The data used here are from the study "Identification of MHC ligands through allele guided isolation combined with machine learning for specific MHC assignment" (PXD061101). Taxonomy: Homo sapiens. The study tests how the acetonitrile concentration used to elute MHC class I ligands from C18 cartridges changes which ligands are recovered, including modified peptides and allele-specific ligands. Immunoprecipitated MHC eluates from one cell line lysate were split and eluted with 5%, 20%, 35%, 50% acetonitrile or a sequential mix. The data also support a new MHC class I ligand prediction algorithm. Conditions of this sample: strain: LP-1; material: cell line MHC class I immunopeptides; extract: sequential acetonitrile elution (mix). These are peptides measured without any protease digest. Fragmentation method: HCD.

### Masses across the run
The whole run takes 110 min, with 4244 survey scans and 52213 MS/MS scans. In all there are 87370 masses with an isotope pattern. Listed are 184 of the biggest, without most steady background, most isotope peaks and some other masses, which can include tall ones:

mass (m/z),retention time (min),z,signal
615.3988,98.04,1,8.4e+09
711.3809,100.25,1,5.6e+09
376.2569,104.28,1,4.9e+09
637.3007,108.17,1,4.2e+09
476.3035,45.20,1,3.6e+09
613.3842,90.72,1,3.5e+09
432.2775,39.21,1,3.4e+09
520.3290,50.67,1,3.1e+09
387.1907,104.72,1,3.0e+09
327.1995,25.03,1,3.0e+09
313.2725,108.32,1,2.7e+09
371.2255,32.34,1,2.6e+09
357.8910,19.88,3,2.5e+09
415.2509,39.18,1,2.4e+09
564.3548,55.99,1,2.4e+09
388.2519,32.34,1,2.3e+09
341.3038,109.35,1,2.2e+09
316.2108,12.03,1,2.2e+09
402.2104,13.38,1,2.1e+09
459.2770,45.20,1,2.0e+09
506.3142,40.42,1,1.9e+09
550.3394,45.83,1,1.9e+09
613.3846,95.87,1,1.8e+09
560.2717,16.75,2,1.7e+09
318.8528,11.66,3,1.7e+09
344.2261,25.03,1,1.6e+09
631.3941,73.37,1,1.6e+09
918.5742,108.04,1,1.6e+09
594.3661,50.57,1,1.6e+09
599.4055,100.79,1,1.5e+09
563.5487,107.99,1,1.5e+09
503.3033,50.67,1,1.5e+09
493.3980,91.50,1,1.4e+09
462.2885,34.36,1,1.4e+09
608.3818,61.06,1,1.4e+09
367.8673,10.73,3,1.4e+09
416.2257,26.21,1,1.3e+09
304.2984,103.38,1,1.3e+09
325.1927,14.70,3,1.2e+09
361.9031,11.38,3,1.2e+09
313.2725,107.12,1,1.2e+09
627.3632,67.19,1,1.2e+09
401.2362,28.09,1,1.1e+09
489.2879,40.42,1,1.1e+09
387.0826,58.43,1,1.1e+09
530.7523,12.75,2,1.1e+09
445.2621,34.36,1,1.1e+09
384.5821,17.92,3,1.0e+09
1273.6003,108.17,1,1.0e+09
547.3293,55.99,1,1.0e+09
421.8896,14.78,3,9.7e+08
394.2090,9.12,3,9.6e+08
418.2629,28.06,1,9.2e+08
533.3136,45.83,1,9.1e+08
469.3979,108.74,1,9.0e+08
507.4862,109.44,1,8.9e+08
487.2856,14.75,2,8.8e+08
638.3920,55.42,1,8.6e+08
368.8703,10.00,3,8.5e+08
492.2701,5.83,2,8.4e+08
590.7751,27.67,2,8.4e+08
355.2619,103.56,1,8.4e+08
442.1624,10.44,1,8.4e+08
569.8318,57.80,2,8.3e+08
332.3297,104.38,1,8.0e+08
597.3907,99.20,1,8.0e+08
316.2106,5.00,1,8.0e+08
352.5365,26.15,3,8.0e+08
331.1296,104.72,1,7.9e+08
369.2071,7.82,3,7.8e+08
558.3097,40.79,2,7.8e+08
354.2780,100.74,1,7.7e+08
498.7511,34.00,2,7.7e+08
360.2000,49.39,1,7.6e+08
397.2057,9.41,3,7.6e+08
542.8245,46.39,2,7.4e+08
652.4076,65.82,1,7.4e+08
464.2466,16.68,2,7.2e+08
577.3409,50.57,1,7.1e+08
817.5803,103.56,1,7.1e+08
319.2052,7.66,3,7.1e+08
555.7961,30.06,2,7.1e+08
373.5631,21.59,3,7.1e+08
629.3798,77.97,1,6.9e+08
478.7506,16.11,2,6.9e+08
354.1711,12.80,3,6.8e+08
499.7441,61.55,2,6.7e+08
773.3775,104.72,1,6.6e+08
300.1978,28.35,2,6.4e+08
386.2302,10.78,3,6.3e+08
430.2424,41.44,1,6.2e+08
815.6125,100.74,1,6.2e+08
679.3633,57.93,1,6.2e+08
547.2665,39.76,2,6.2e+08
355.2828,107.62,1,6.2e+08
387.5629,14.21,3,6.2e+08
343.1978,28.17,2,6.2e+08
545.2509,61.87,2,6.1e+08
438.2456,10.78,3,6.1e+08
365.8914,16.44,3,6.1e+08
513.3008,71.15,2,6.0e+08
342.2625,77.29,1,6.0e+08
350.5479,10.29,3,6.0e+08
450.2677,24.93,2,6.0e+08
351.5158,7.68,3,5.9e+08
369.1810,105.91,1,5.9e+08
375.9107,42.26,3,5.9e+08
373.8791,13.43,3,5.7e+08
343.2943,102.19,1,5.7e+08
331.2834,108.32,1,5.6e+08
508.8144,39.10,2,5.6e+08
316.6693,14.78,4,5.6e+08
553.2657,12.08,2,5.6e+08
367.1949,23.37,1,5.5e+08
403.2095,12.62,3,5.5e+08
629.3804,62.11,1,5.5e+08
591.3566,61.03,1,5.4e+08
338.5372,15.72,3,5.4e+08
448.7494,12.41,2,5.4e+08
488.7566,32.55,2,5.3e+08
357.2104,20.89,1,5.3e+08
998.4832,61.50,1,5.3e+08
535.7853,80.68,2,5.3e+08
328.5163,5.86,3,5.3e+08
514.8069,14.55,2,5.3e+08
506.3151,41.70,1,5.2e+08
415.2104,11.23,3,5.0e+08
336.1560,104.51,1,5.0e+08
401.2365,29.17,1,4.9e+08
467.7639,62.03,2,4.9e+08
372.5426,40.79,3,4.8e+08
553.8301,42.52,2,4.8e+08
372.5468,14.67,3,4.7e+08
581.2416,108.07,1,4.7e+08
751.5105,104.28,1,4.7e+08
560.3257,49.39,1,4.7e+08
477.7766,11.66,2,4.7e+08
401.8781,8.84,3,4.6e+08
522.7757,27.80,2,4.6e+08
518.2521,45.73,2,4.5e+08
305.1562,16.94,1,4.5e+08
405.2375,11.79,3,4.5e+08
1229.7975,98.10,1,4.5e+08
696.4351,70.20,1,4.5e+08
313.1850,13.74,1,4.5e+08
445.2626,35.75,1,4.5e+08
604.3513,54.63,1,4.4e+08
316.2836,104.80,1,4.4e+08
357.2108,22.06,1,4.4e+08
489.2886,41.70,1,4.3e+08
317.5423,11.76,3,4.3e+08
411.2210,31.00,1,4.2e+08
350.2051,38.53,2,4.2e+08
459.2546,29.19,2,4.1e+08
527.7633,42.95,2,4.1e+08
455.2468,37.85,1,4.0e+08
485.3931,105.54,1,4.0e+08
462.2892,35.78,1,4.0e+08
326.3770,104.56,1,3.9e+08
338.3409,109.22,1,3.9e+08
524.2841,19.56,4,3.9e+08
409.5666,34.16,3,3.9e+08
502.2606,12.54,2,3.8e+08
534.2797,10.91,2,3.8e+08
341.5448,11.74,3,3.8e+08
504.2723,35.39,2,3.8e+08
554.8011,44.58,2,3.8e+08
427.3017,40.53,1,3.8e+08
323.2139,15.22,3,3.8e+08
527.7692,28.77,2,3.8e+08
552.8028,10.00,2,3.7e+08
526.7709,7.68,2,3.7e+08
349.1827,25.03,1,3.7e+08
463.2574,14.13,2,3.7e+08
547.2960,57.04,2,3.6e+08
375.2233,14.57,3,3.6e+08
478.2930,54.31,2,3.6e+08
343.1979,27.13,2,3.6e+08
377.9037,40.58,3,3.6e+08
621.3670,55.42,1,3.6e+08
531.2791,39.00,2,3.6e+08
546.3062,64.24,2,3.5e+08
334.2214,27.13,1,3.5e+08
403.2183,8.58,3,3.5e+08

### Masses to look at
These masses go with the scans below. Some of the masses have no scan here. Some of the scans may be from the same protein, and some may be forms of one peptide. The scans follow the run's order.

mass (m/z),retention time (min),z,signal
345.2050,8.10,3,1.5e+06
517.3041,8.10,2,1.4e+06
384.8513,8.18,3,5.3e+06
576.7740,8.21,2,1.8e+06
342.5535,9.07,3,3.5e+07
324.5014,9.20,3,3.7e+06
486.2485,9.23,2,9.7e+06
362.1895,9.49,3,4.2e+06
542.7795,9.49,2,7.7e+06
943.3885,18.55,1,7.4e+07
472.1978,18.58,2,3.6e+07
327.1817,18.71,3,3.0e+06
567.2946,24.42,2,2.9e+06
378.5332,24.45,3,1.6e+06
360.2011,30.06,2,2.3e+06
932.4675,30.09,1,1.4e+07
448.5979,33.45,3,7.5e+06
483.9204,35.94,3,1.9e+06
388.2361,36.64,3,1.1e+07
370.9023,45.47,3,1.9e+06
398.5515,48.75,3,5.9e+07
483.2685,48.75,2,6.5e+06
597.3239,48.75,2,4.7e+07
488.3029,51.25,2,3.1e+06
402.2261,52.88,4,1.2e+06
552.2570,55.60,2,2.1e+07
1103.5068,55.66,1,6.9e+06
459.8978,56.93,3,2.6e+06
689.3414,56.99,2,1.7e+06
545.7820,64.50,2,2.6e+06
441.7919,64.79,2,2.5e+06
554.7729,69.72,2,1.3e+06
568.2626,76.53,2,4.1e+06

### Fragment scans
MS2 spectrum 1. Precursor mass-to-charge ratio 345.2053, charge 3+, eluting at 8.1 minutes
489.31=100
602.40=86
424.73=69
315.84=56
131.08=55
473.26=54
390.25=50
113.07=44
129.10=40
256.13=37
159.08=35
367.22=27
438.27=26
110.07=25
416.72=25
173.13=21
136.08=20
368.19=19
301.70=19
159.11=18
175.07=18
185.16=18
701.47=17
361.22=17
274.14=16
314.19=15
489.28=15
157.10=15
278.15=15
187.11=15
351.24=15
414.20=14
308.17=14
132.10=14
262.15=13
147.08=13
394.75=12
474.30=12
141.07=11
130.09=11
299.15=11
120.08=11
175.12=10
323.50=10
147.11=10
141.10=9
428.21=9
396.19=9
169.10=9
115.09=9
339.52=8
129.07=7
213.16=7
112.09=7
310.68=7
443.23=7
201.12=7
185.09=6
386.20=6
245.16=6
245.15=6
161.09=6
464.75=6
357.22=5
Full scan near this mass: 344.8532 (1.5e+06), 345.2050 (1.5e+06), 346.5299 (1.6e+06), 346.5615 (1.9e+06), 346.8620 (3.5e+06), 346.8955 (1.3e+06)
Fragment assignments: 112.09: immonium R-NH3; 129.10: y1-H2O; 130.09: y1-NH3; 131.08: a2; 141.07: b2-H2O; 147.11: y1; 159.08: b2; 245.16: y4^2; 256.13: internal SSV-H2O; 274.14: internal SSV; 301.70: y5^2; 351.24: y6^2; 390.25: y3; 394.75: y7^2; 414.20: b5-H2O; 438.27: y8^2; 489.31: y4; 602.40: y5; 701.47: y6
Match: GTSSVIVSRK
P(correct): 0.99
Protein: F-box/WD repeat-containing protein 11 (FBXW11, Q9UKB1)

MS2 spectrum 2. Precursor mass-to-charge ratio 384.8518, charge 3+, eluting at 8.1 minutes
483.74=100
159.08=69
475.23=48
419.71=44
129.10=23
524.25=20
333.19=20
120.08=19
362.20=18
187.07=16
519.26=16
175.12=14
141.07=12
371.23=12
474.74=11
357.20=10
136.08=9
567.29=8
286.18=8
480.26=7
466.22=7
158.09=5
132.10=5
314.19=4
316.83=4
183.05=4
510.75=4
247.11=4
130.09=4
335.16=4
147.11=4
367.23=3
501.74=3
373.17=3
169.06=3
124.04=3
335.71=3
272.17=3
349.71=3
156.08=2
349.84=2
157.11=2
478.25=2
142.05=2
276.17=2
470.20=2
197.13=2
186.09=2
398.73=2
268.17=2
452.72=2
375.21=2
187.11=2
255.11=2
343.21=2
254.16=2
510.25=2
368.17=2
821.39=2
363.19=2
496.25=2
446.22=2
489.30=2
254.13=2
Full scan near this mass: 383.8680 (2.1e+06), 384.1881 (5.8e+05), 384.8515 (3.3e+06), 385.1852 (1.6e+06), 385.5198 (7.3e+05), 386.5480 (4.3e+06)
Fragment assignments: 120.08: immonium F; 157.11: y1-H2O; 158.09: y1-NH3; 159.08: a2; 169.06: b2-H2O; 175.12: y1; 187.07: b2; 276.17: y2; 333.19: y3; 362.20: y6^2; 419.71: y7^2; 474.74: y8-H2O^2; 475.23: y8-NH3^2; 480.26: y4; 483.74: y8^2; 510.25: y9-H2O^2; 510.75: y9-NH3^2; 519.26: y9^2; 567.29: y5; 821.39: y7-NH3
Match: DAQDRSFGTR
P(correct): 0.99
Protein: 182 kDa tankyrase-1-binding protein (TNKS1BP1, Q9C0C2)

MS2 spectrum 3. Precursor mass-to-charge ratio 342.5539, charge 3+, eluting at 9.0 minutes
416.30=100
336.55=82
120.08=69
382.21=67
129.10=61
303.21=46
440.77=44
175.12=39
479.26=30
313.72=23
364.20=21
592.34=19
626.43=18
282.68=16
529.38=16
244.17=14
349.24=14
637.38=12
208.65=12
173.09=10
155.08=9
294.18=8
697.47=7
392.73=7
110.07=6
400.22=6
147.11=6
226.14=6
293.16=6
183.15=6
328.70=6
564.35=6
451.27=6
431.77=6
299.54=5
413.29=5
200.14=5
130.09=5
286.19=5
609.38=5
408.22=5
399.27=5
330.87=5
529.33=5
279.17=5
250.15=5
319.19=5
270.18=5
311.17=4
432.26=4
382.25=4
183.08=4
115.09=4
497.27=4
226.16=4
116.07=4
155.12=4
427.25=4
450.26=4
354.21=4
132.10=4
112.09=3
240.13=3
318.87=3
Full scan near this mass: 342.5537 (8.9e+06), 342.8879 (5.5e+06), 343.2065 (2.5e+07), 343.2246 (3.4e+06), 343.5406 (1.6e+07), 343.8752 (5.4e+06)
Fragment assignments: 112.09: immonium R-NH3; 173.09: a2; 175.12: y1; 183.08: b2-H2O; 200.14: y3-NH3^2; 208.65: y3^2; 240.13: b5-H2O^2; 286.19: y2-NH3; 299.54: y8^3; 303.21: y2; 311.17: b3-H2O; 313.72: y5^2; 336.55: p-H2O^3; 349.24: y6^2; 382.21: b4-H2O; 399.27: y3-NH3; 400.22: b4; 413.29: y7^2; 416.30: y3; 479.26: b5-H2O; 497.27: b5; 529.38: y4; 592.34: b6-H2O; 626.43: y5; 697.47: y6
Match: EAKAPILKR
P(correct): 0.99
Protein: Nucleoprotein TPR (TPR, P12270)

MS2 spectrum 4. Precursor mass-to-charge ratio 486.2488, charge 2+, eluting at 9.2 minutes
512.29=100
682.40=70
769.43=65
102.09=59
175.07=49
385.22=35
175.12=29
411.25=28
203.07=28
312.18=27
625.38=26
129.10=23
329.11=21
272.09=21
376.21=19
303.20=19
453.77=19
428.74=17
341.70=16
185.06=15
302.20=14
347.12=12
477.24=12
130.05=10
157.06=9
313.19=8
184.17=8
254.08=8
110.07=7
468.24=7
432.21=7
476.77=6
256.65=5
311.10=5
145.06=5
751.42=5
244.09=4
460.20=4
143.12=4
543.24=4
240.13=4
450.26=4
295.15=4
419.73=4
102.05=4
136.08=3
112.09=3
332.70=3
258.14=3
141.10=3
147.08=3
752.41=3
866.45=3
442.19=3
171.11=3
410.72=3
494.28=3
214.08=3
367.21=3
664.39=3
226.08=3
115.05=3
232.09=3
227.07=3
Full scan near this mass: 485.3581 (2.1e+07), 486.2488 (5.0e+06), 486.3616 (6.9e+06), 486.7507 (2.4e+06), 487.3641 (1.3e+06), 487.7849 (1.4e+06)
Fragment assignments: 110.07: immonium H; 112.09: immonium R-NH3; 143.12: internal GL-CO; 145.06: internal SG; 171.11: internal GL; 175.07: a2; 175.12: y1; 185.06: b2-H2O; 203.07: b2; 214.08: internal SSG-H2O; 232.09: internal SSG; 240.13: internal SGL-H2O; 256.65: y4^2; 258.14: internal SGL; 272.09: b3-H2O; 295.15: y2-NH3; 312.18: y2; 313.19: y5^2; 329.11: b4-H2O; 332.70: y6-H2O^2; 341.70: y6^2; 347.12: b4; 376.21: y7-H2O^2; 385.22: y7^2; 411.25: y3; 419.73: y8-H2O^2; 428.74: y8^2; 432.21: a5; 442.19: b5-H2O; 460.20: b5; 477.24: p-H2O^2; 494.28: y4-H2O; 512.29: y4; 543.24: b6-H2O; 625.38: y5; 664.39: y6-H2O; 682.40: y6; 751.42: y7-H2O; 752.41: y7-NH3; 769.43: y7
Match: DSSGLTVHR
P(correct): 0.99
Protein: Zinc finger protein 267 (ZNF267, Q14586)

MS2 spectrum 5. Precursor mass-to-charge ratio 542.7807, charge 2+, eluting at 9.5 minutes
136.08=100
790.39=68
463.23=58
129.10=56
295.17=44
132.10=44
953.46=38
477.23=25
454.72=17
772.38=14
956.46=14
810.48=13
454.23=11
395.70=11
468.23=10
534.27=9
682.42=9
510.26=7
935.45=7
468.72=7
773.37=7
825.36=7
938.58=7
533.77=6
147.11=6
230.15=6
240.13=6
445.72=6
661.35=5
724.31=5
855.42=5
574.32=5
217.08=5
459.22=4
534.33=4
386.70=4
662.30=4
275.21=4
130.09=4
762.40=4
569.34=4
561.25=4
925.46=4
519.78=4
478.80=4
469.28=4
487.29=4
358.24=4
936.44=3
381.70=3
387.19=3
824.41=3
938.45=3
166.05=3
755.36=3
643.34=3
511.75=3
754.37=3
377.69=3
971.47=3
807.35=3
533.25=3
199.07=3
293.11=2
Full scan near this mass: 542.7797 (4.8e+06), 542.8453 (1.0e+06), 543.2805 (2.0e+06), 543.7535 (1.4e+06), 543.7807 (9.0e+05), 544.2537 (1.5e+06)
Fragment assignments: 132.10: y1; 136.08: immonium Y; 199.07: internal ES-H2O; 217.08: internal ES; 230.15: b2; 293.11: internal EY; 295.17: y2; 358.24: b3; 386.70: b7-H2O^2; 387.19: b7-NH3^2; 395.70: b7^2; 468.23: b8-H2O^2; 468.72: b8-NH3^2; 469.28: b4-H2O; 477.23: b8^2; 487.29: b4; 533.77: p-H2O^2; 534.27: p-NH3^2; 574.32: b5; 643.34: b6-H2O; 661.35: b6; 762.40: a7; 772.38: b7-H2O; 773.37: b7-NH3; 790.39: b7; 855.42: y7; 925.46: a8; 935.45: b8-H2O; 936.44: b8-NH3; 938.45: y8-H2O; 953.46: b8; 956.46: y8
Match: KTKESSEYL
P(correct): 0.99
Protein: Clustered mitochondria protein homolog (CLUH, O75153)

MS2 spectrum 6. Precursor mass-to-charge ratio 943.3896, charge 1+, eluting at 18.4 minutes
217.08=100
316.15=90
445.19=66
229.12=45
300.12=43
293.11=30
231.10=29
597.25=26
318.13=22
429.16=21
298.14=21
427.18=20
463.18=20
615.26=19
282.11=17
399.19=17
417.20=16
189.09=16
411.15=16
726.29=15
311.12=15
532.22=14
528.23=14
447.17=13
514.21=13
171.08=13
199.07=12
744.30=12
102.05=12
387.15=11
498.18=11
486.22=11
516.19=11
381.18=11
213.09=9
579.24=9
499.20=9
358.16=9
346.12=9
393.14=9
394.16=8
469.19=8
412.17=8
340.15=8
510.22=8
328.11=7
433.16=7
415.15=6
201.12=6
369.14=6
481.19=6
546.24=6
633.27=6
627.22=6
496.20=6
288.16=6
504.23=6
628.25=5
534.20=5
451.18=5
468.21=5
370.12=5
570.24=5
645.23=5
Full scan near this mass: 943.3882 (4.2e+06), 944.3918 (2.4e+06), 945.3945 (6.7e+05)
Fragment assignments: 102.05: immonium E; 189.09: a2; 217.08: b2; 288.16: a3; 293.11: y2-H2O; 300.12: internal EST-H2O; 311.12: y2; 316.15: b3; 318.13: internal EST; 340.15: internal EVE-H2O; 358.16: internal EVE; 394.16: y3-H2O; 412.17: y3; 417.20: a4; 427.18: b4-H2O; 445.19: b4; 447.17: internal ESTE; 481.19: y4-H2O; 499.20: y4; 504.23: a5; 514.21: b5-H2O; 532.22: b5; 615.26: b6-H2O; 628.25: y5; 633.27: b6; 744.30: b7-H2O
Match: SEVESTEY
P(correct): 0.99
Protein: Caprin-1 (CAPRIN1, Q14444)

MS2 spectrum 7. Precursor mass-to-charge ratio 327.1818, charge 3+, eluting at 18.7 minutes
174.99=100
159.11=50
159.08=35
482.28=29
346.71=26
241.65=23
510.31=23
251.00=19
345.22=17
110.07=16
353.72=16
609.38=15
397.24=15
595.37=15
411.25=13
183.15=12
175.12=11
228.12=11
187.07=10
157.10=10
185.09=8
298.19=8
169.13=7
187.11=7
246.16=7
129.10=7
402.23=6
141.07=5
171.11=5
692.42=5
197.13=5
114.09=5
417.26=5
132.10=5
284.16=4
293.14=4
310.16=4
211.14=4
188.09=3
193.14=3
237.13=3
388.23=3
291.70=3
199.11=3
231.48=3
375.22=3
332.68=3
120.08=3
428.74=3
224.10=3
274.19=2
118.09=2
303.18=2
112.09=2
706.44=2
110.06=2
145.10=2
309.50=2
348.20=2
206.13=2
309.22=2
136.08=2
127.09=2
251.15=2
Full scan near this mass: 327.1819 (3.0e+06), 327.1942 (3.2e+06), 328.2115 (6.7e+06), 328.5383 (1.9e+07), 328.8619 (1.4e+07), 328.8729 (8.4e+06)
Fragment assignments: 110.07: immonium H; 112.09: immonium R-NH3; 159.08: a2; 175.12: y1; 187.07: b2; 231.48: y6^3; 241.65: y4^2; 246.16: y2; 298.19: y5^2; 345.22: y3; 346.71: y6^2; 348.20: internal PLH; 388.23: y7-H2O^2; 397.24: y7^2; 482.28: y4; 595.37: y5; 692.42: y6
Match: DATPLHVAR
P(correct): 0.99
Protein: Coiled-coil domain-containing protein R3HCC1L (R3HCC1L, Q7Z5L2)
Further peaks fit a co-eluting peptide: SVSPVVHVR [z=3] - 187.11: b2; 274.19: y2; 411.25: y3; 510.31: y4; 609.38: y5; 706.44: y6

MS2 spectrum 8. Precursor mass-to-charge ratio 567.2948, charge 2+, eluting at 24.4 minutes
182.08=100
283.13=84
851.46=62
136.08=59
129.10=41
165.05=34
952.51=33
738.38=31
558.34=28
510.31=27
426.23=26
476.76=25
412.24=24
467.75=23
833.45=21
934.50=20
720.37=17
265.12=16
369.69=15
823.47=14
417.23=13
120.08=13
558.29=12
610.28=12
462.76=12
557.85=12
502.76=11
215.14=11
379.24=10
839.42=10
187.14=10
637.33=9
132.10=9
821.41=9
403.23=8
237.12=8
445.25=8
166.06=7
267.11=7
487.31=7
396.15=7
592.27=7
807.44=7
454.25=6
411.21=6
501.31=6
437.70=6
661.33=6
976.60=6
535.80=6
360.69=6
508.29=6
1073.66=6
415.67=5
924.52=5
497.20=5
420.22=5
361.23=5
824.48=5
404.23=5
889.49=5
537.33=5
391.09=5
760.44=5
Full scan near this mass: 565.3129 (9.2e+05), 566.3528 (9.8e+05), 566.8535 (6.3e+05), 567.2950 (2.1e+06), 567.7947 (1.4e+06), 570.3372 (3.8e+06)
Fragment assignments: 136.08: immonium Y; 182.08: y1; 187.14: internal TL-CO; 215.14: internal TL; 265.12: y2-H2O; 267.11: internal HE; 283.13: y2; 360.69: b6-H2O^2; 361.23: b3-H2O; 369.69: b6^2; 379.24: b3; 396.15: internal HEE; 417.23: b7-H2O^2; 426.23: b7^2; 437.70: y7-H2O^2; 467.75: b8-H2O^2; 476.76: b8^2; 497.20: internal HEET; 508.29: b4; 558.29: p-H2O^2; 637.33: b5; 720.37: b6-H2O; 738.38: b6; 823.47: a7; 833.45: b7-H2O; 851.46: b7; 924.52: a8; 934.50: b8-H2O; 952.51: b8
Match: KLHEETLTY
P(correct): 0.99
Protein: Transcription factor CP2-like protein 1 (TFCP2L1, Q9NZI6)

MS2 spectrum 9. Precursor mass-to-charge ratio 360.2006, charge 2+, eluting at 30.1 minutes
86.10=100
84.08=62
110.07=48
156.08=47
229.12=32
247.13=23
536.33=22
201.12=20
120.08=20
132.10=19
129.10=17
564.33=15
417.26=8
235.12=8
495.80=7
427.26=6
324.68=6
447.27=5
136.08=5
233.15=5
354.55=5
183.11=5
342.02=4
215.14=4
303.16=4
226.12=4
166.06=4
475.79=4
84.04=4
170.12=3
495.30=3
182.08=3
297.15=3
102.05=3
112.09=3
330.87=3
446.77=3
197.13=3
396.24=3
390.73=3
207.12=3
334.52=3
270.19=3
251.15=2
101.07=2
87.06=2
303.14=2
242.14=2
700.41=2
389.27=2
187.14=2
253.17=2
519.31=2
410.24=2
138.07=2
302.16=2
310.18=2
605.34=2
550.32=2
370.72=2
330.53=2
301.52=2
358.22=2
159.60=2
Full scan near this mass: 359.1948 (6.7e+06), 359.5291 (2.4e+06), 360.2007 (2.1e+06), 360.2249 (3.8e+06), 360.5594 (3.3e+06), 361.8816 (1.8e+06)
Fragment assignments: nothing assigned
Match: unknown

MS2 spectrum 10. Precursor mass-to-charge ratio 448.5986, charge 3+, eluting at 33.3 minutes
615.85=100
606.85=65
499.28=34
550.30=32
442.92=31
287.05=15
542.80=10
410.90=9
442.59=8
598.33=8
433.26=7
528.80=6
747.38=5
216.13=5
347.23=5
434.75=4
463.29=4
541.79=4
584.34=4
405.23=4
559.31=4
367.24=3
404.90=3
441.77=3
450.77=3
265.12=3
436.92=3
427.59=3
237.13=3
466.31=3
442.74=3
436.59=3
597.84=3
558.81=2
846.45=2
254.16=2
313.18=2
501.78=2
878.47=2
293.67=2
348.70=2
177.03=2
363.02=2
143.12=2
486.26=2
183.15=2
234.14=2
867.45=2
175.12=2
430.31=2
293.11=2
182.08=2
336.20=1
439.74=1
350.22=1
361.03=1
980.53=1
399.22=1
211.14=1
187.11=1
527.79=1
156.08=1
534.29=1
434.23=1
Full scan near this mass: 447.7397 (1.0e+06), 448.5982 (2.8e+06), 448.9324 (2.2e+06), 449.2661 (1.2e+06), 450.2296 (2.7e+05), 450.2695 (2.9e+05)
Fragment assignments: 175.12: b3-H2O^2; 183.15: a2; 211.14: b2; 216.13: internal SK; 254.16: internal PR; 347.23: y3; 350.22: b3-NH3; 367.24: b3; 410.90: y10^3; 439.74: y7^2; 441.77: b7^2; 442.59: p-H2O^3; 442.92: p-NH3^3; 466.31: b4; 499.28: b8^2; 534.29: b9-NH3^2; 542.80: b9^2; 558.81: y9-NH3^2; 597.84: b10-H2O^2; 598.33: b10-NH3^2; 606.85: b10^2; 615.85: y10^2; 747.38: internal PYRDSK; 878.47: y7; 980.53: b8-NH3
Match: LPRVPYRDSKL
P(correct): 0.99
Protein: Kinesin-like protein KIF22 (KIF22, Q14807)

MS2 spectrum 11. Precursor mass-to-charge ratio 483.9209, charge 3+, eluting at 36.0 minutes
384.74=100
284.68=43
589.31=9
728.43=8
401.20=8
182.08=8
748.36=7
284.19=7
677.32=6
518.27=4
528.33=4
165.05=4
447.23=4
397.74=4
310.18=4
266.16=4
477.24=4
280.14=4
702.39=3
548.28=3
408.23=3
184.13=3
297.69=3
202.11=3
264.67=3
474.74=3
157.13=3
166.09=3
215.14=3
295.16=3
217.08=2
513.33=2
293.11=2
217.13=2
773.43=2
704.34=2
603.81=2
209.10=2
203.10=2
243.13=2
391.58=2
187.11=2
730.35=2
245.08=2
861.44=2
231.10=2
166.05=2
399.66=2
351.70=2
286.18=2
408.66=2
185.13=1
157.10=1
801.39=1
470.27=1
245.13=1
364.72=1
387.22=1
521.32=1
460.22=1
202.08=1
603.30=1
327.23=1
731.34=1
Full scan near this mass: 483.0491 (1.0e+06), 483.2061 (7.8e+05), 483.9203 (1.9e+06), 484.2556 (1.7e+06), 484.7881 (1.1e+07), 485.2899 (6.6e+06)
Fragment assignments: 182.08: y1; 280.14: internal AAH; 295.16: y5^2; 310.18: y2; 351.70: y6^2; 387.22: y7^2; 408.23: internal AAHK; 447.23: y3; 460.22: b4-NH3; 477.24: b4; 518.27: y4; 548.28: b5; 589.31: y5; 677.32: b6; 702.39: y6; 730.35: b7-H2O; 731.34: b7-NH3; 748.36: b7; 773.43: y7; 861.44: b8
Match: KSNFAEALAAHKY
P(correct): 0.99
Protein: Protein disulfide-isomerase (P4HB, P07237)

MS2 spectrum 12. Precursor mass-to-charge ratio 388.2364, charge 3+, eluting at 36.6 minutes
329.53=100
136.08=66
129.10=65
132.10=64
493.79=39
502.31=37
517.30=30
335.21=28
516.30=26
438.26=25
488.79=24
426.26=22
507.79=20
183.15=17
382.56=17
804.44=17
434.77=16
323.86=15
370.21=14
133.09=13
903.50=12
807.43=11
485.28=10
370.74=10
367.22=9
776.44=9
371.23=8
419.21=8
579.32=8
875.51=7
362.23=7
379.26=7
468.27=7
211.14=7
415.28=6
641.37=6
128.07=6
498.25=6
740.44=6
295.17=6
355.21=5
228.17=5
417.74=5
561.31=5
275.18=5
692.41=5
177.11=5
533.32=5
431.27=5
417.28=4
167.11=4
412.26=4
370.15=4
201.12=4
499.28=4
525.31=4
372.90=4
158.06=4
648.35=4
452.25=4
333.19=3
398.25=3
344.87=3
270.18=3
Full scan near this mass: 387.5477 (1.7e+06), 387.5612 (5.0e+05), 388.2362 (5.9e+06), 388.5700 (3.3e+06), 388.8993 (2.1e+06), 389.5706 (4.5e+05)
Fragment assignments: nothing assigned
Match: unidentified

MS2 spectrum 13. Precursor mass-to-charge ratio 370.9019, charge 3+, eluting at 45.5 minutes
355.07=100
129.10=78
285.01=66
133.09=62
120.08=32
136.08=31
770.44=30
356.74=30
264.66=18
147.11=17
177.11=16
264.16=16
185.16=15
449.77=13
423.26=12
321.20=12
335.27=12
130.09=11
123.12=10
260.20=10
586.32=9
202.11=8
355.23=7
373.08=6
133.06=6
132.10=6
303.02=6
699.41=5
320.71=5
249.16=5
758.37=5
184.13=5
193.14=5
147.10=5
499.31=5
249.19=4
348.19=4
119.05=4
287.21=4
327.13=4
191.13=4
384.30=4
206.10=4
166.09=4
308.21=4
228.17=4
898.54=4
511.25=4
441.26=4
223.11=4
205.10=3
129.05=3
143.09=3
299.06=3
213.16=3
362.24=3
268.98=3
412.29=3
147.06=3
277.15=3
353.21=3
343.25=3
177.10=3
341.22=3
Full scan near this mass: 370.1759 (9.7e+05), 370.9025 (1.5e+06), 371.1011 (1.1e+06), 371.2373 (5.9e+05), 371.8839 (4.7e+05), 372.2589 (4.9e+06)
Fragment assignments: 129.10: y1-H2O; 130.09: y1-NH3; 136.08: immonium Y; 147.11: y1; 185.16: a2; 213.16: b2; 260.20: y2; 348.19: internal ALY; 384.30: a4; 412.29: b4; 423.26: y3; 441.26: y7-NH3^2; 449.77: y7^2; 499.31: y8^2; 511.25: internal ALYY; 586.32: y4; 699.41: y5; 770.44: y6; 898.54: y7
Match: IVKALYYLK
P(correct): 0.99
Protein: Dual specificity mitogen-activated protein kinase kinase 7 (MAP2K7, O14733)

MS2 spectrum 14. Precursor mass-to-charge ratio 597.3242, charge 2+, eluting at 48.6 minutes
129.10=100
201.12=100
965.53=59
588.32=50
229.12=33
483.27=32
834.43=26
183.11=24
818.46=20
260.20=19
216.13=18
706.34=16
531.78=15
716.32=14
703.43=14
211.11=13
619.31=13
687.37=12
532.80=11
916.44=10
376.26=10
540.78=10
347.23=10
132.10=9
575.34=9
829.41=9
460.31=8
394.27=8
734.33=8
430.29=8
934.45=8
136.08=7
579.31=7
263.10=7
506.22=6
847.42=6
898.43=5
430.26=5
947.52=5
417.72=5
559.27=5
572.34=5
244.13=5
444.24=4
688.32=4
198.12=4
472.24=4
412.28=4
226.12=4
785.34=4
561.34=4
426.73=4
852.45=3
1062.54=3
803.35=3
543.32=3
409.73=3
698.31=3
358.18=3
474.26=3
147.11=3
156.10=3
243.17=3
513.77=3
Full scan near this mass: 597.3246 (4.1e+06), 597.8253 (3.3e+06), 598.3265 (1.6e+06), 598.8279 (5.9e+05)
Fragment assignments: 132.10: y1; 198.12: internal SK-H2O; 201.12: a2; 211.11: b2-H2O; 216.13: internal SK; 229.12: b2; 243.17: y2-NH3; 244.13: internal DK; 260.20: y2; 263.10: internal FD; 347.23: y3; 358.18: b3-H2O; 409.73: y7^2; 444.24: internal KDLS; 460.31: y4; 472.24: internal DKDL; 474.26: y8-H2O^2; 483.27: y8^2; 506.22: internal FDKD; 531.78: b9^2; 532.80: y9^2; 575.34: y5; 588.32: p-H2O^2; 619.31: b5; 703.43: y6; 706.34: a6; 716.32: b6-H2O; 734.33: b6; 818.46: y7; 829.41: b7-H2O; 847.42: b7; 916.44: b8-H2O; 934.45: b8; 947.52: y8-H2O; 965.53: y8; 1062.54: b9
Match: EVFDKDLSKL
P(correct): 0.99
Protein: Disheveled-associated activator of morphogenesis 1 (DAAM1, Q9Y4D1)

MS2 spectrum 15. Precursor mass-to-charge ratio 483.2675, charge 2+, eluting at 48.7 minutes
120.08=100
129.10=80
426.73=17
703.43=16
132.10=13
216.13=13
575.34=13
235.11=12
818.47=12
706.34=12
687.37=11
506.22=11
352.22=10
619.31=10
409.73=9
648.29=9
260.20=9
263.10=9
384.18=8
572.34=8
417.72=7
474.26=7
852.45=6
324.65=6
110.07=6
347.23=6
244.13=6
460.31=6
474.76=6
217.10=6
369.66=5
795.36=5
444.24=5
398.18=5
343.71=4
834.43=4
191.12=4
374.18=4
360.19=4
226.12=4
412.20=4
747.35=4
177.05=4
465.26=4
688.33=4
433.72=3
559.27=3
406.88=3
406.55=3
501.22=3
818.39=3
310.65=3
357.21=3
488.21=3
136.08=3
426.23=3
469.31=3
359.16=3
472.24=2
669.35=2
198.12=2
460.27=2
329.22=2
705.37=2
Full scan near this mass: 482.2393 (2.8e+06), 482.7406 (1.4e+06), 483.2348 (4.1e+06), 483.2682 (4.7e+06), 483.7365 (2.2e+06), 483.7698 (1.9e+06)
Compared with scan 14, this peptide measures about 228.11 Da lighter. Shared peaks include scan 14's y1, y2, y3, y4, y5, y6 and y7^2. Shifted by that mass, divided by the ion's charge: scan 14's b6 to 506.22 (b4 here), b7 to 619.31 (b5 here), b8 to 706.34 (b6 here), b9 to 834.43 (b7 here), b9^2 to 417.72 (b7^2 here).
Fragment assignments: 120.08: immonium F; 132.10: y1; 198.12: internal SK-H2O; 216.13: internal SK; 235.11: a2; 244.13: internal DK; 260.20: y2; 263.10: b2; 329.22: y3-H2O; 343.71: y6-NH3^2; 347.23: y3; 352.22: y6^2; 357.21: internal KDL; 359.16: internal DKD; 409.73: y7^2; 417.72: b7^2; 444.24: internal KDLS; 460.31: y4; 472.24: internal DKDL; 474.26: p-H2O^2; 474.76: p-NH3^2; 488.21: b4-H2O; 506.22: b4; 575.34: y5; 619.31: b5; 688.33: b6-H2O; 703.43: y6; 706.34: b6; 834.43: b7
Match: FDKDLSKL
P(correct): 0.99
Protein: Disheveled-associated activator of morphogenesis 1 (DAAM1, Q9Y4D1)

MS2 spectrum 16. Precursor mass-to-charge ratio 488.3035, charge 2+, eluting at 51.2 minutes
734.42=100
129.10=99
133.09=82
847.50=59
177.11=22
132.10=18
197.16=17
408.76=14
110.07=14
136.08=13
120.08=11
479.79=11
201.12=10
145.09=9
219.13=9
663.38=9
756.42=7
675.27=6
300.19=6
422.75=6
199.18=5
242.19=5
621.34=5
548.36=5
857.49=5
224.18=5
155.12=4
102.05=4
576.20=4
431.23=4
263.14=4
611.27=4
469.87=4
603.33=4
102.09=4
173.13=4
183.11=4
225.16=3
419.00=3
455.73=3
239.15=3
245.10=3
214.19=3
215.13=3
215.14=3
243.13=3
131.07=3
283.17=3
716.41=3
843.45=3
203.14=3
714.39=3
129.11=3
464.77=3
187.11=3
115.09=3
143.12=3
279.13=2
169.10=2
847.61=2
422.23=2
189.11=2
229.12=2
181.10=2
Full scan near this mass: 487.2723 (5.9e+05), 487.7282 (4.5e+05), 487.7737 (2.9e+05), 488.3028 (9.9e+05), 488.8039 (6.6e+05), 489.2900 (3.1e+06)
Fragment assignments: 120.08: immonium F; 132.10: y1; 214.19: a2; 224.18: b2-H2O; 225.16: b2-NH3; 242.19: b2; 422.75: b7^2; 479.79: p-NH3^2; 548.36: y4; 663.38: y5; 714.39: b6-NH3; 716.41: y6-H2O; 734.42: y6; 847.50: y7
Match: KIADRFLL
P(correct): 0.99
Protein: LIM domain transcription factor LMO4 (LMO4, P61968)

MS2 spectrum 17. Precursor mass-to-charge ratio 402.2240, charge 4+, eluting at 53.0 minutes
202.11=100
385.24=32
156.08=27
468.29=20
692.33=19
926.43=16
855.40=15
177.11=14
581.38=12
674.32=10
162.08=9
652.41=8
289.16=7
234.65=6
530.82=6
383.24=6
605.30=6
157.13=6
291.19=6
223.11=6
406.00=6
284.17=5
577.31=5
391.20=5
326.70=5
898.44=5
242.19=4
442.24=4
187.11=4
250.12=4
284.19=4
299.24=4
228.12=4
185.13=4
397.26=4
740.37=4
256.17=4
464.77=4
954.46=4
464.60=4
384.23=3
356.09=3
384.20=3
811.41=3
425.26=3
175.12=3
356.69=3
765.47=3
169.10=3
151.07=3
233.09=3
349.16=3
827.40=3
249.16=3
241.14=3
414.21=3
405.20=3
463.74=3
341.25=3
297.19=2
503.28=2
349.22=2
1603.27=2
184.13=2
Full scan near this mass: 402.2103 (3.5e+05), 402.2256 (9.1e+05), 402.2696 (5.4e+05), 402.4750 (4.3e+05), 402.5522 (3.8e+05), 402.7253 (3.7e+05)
Fragment assignments: 156.08: y1; 187.11: a2; 234.65: y4^2; 256.17: internal ALA; 284.17: y2; 291.19: y5^2; 397.26: y3; 442.24: b4; 464.60: y12^3; 468.29: y4; 581.38: y5; 652.41: y6; 954.46: b8
Match: VDARVYSYALALKH
P(correct): 0.99
Protein: ADP-sugar pyrophosphatase (NUDT5, Q9UKK9)

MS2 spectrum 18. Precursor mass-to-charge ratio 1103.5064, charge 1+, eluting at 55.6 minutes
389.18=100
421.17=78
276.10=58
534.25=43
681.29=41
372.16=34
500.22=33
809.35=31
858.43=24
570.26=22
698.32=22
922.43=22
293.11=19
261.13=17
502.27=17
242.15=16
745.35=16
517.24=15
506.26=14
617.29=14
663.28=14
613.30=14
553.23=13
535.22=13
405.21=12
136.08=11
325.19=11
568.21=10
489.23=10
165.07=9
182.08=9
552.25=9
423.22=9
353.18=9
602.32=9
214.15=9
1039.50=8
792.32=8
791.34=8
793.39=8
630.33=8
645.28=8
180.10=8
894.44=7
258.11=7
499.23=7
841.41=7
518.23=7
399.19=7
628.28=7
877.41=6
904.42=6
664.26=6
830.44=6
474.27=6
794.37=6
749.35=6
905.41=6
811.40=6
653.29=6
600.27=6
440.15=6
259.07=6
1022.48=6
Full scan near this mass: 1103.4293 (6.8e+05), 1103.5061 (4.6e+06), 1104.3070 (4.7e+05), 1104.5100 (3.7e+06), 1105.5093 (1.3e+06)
Fragment assignments: 136.08: immonium Y; 182.08: y1; 293.11: b2; 389.18: internal QLM(ox); 405.21: y3-H2O; 421.17: b3; 423.22: y3; 502.27: internal LM(ox)QL; 506.26: a4; 517.24: internal QLM(ox)Q; 518.23: internal EQLM(ox); 534.25: b4; 552.25: y4-H2O; 553.23: y4-NH3; 570.26: y4; 617.29: b5-CH4SO; 653.29: a5; 663.28: b5-H2O; 664.26: b5-NH3; 681.29: b5; 745.35: b6-CH4SO; 791.34: b6-H2O; 792.32: b6-NH3; 794.37: y6-NH3; 809.35: b6; 811.40: y6; 858.43: b7-CH4SO; 894.44: a7; 904.42: b7-H2O; 905.41: b7-NH3; 922.43: b7; 1039.50: p-CH4SO
Match: YEQLM(ox)QLY
P(correct): 0.99
Protein: Small ribosomal subunit protein uS19 (RPS15, P62841)

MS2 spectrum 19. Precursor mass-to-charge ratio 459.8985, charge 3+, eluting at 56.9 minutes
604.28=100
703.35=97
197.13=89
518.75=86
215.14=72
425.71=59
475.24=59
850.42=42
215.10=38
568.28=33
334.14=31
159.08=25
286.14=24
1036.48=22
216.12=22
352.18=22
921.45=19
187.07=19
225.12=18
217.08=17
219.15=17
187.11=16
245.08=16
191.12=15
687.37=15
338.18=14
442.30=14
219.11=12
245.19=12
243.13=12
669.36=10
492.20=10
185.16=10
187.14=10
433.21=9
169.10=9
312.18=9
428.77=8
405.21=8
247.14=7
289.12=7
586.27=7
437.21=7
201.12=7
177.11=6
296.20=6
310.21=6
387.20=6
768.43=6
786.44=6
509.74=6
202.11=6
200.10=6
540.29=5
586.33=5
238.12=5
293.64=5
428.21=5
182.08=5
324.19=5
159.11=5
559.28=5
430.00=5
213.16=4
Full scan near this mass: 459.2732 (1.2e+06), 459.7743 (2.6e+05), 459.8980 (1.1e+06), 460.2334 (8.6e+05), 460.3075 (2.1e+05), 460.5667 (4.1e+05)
Fragment assignments: 159.08: internal DA-CO; 182.08: y1; 185.16: internal LV-CO; 187.07: internal DA; 187.11: internal VD-CO; 191.12: internal AF-CO; 213.16: internal LV; 215.10: internal VD; 215.14: a2; 219.11: internal AF; 219.15: internal FV-CO; 225.12: b2-H2O; 238.12: y3^2; 243.13: b2; 247.14: internal FV; 286.14: internal VDA; 293.64: y4-H2O^2; 324.19: b3-H2O; 334.14: internal DAF; 338.18: y2; 352.18: y5^2; 425.71: y6^2; 433.21: internal VDAF; 475.24: y3; 509.74: y8-H2O^2; 518.75: y8^2; 559.28: y9-H2O^2; 568.28: y9^2; 586.27: y4-H2O; 604.28: y4; 703.35: y5; 850.42: y6; 921.45: y7; 1036.48: y8
Match: ELVDAFVEHRY
P(correct): 0.99
Protein: Clustered mitochondria protein homolog (CLUH, O75153)

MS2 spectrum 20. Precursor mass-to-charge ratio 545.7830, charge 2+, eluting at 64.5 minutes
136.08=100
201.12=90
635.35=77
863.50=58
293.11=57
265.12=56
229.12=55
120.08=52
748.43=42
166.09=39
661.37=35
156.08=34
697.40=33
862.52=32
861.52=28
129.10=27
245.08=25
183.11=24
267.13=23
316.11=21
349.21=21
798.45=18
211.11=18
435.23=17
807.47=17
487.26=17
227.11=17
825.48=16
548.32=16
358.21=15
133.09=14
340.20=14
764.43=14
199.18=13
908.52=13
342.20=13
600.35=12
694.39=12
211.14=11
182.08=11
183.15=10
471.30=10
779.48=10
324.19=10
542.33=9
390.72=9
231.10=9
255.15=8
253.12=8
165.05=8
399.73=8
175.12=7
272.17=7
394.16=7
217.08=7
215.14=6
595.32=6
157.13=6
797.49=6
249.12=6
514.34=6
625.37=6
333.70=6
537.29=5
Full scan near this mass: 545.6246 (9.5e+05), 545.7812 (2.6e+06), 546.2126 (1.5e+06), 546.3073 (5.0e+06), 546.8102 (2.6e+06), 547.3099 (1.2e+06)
Fragment assignments: 120.08: immonium F; 136.08: immonium Y; 156.08: y1; 227.11: y2; 265.12: a2; 293.11: b2; 340.20: y3; 349.21: y6^2; 358.21: internal PLF; 390.72: y7-H2O^2; 394.16: b3; 399.73: y7^2; 471.30: internal PLFL; 487.26: y4; 542.33: internal PLFLA; 600.35: y5; 697.40: y6; 798.45: y7
Match: YETPLFLAH
P(correct): 0.99
Protein: Nucleoprotein TPR (TPR, P12270)

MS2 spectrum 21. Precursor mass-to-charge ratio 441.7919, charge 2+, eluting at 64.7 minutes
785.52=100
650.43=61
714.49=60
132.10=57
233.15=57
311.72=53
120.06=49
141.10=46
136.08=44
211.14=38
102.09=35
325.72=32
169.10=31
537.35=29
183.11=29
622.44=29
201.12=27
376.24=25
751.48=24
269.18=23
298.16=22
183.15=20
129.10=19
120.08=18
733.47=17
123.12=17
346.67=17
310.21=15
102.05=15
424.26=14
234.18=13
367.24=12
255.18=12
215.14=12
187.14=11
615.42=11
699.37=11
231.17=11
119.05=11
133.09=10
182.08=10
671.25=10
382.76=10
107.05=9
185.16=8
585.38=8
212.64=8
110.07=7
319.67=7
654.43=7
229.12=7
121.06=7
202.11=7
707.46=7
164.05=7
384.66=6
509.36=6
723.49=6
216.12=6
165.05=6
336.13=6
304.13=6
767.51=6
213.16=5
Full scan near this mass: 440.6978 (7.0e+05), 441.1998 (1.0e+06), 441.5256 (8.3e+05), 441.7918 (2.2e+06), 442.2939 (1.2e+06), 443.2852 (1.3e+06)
Fragment assignments: 132.10: y1; 141.10: a2; 169.10: b2; 212.64: b4^2; 215.14: y2-H2O; 233.15: y2; 269.18: b5^2; 325.72: b6^2; 367.24: b7-H2O^2; 376.24: b7^2; 424.26: b4; 509.36: a5; 537.35: b5; 615.42: y5; 622.44: a6; 650.43: b6; 714.49: y6; 723.49: a7; 733.47: b7-H2O; 751.48: b7; 767.51: y7-H2O; 785.52: y7
Match: PAVRLITL
P(correct): 0.99
Protein: Protein disulfide-isomerase (P4HB, P07237)

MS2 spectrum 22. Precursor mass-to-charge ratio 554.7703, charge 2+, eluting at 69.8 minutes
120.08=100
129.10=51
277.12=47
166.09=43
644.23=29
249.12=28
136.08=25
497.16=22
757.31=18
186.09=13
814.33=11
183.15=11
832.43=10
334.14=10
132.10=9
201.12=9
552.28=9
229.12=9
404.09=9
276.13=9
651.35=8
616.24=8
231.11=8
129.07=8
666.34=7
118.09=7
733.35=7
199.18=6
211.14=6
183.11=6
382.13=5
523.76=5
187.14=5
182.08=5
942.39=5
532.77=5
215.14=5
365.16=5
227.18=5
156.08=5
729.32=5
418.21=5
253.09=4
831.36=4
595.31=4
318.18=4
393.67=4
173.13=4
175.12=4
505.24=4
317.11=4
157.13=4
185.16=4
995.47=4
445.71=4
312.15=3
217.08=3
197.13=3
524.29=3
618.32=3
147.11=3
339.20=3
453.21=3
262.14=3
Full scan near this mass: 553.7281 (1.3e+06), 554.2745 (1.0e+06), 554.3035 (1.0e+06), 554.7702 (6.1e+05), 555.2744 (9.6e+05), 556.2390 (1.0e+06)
Fragment assignments: 120.08: immonium F; 136.08: immonium Y; 182.08: y1; 249.12: a2; 277.12: b2; 418.21: y3; 505.24: y4; 618.32: y5; 733.35: y6; 832.43: y7
Match: FEVDLSHVY
P(correct): 0.95
Protein: Kinesin-like protein KIF3A (KIF3A, Q9Y496)

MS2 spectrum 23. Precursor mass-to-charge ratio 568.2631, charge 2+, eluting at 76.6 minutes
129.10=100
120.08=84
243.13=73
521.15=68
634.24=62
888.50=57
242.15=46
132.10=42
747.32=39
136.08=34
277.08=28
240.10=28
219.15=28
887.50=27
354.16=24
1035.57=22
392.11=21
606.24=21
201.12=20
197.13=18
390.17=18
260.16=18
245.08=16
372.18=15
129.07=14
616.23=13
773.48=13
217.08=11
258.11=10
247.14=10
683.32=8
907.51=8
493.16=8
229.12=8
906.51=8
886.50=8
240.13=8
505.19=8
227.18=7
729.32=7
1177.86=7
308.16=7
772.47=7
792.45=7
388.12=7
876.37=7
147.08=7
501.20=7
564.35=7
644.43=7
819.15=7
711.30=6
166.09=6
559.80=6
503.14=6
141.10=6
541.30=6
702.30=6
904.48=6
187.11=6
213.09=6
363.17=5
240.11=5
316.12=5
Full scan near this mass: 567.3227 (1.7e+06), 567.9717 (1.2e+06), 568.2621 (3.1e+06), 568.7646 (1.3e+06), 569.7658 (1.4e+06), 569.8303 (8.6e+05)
Fragment assignments: 132.10: y1; 217.08: a2; 242.15: y2-H2O; 243.13: y2-NH3; 245.08: b2; 260.16: y2; 372.18: y3-NH3; 390.17: internal M(ox)EL; 392.11: b3; 493.16: a4; 503.14: b4-H2O; 521.15: b4; 606.24: a5; 616.23: b5-H2O; 634.24: b5; 683.32: b6-CH4SO; 729.32: b6-H2O; 747.32: b6; 876.37: b7
Match: DEM(ox)ELLEQL
P(correct): 0.99
Protein: Leucine carboxyl methyltransferase 1 (LCMT1, Q9UIC8)

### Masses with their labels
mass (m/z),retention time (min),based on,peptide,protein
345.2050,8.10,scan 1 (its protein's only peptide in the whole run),GTSSVIVSRK,FBXW11 (rests on one peptide)
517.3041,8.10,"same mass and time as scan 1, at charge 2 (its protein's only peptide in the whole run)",GTSSVIVSRK,FBXW11 (rests on one peptide)
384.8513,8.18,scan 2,DAQDRSFGTR,TNKS1BP1
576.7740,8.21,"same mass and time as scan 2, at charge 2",DAQDRSFGTR,TNKS1BP1
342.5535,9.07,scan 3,EAKAPILKR,TPR
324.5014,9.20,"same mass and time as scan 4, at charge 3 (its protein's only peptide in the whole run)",DSSGLTVHR,ZNF267 (rests on one peptide)
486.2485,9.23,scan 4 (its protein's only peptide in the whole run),DSSGLTVHR,ZNF267 (rests on one peptide)
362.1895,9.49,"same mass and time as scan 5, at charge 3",KTKESSEYL,CLUH
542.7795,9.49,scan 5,KTKESSEYL,CLUH
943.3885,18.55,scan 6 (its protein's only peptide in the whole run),SEVESTEY,CAPRIN1 (rests on one peptide)
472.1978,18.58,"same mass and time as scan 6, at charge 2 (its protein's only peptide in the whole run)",SEVESTEY,CAPRIN1 (rests on one peptide)
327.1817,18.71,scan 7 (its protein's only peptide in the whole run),DATPLHVAR,R3HCC1L (rests on one peptide)
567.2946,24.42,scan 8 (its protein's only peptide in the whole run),KLHEETLTY,TFCP2L1 (rests on one peptide)
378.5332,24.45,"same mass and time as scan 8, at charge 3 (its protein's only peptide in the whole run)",KLHEETLTY,TFCP2L1 (rests on one peptide)
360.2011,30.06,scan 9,unknown,-
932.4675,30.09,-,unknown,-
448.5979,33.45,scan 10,LPRVPYRDSKL,KIF22
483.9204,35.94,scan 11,KSNFAEALAAHKY,P4HB
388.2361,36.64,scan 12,unknown,-
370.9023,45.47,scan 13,IVKALYYLK,MAP2K7
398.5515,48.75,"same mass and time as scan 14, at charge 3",EVFDKDLSKL,DAAM1
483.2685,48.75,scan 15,FDKDLSKL,DAAM1
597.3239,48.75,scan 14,EVFDKDLSKL,DAAM1
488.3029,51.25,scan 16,KIADRFLL,LMO4
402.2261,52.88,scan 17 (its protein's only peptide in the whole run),VDARVYSYALALKH,NUDT5 (rests on one peptide)
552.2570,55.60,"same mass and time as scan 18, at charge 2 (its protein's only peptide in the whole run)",YEQLM(ox)QLY,RPS15 (rests on one peptide)
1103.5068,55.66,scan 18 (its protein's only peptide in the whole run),YEQLM(ox)QLY,RPS15 (rests on one peptide)
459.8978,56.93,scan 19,ELVDAFVEHRY,CLUH
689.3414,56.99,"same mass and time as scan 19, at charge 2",ELVDAFVEHRY,CLUH
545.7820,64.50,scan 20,YETPLFLAH,TPR
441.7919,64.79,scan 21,PAVRLITL,P4HB
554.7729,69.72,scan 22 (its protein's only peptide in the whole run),FEVDLSHVY,KIF3A (rests on one peptide)
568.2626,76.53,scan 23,DEM(ox)ELLEQL,LCMT1

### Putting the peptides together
- Scans 3 and 20: 2 peptides of Nucleoprotein TPR (TPR, P12270). These scans cover residues 431-439 and 2194-2202 of its 2363 residues.
- Scans 5 and 19: 2 peptides of Clustered mitochondria protein homolog (CLUH, O75153). These scans cover residues 607-617 and 1186-1194 of its 1309 residues.
- Scans 11 and 21: 2 peptides of Protein disulfide-isomerase (P4HB, P07237). These scans cover residues 31-43 and 313-320 of its 508 residues.
- Scans 14 and 15: 2 peptides of Disheveled-associated activator of morphogenesis 1 (DAAM1, Q9Y4D1). These scans cover residues 1044-1053 of its 1078 residues.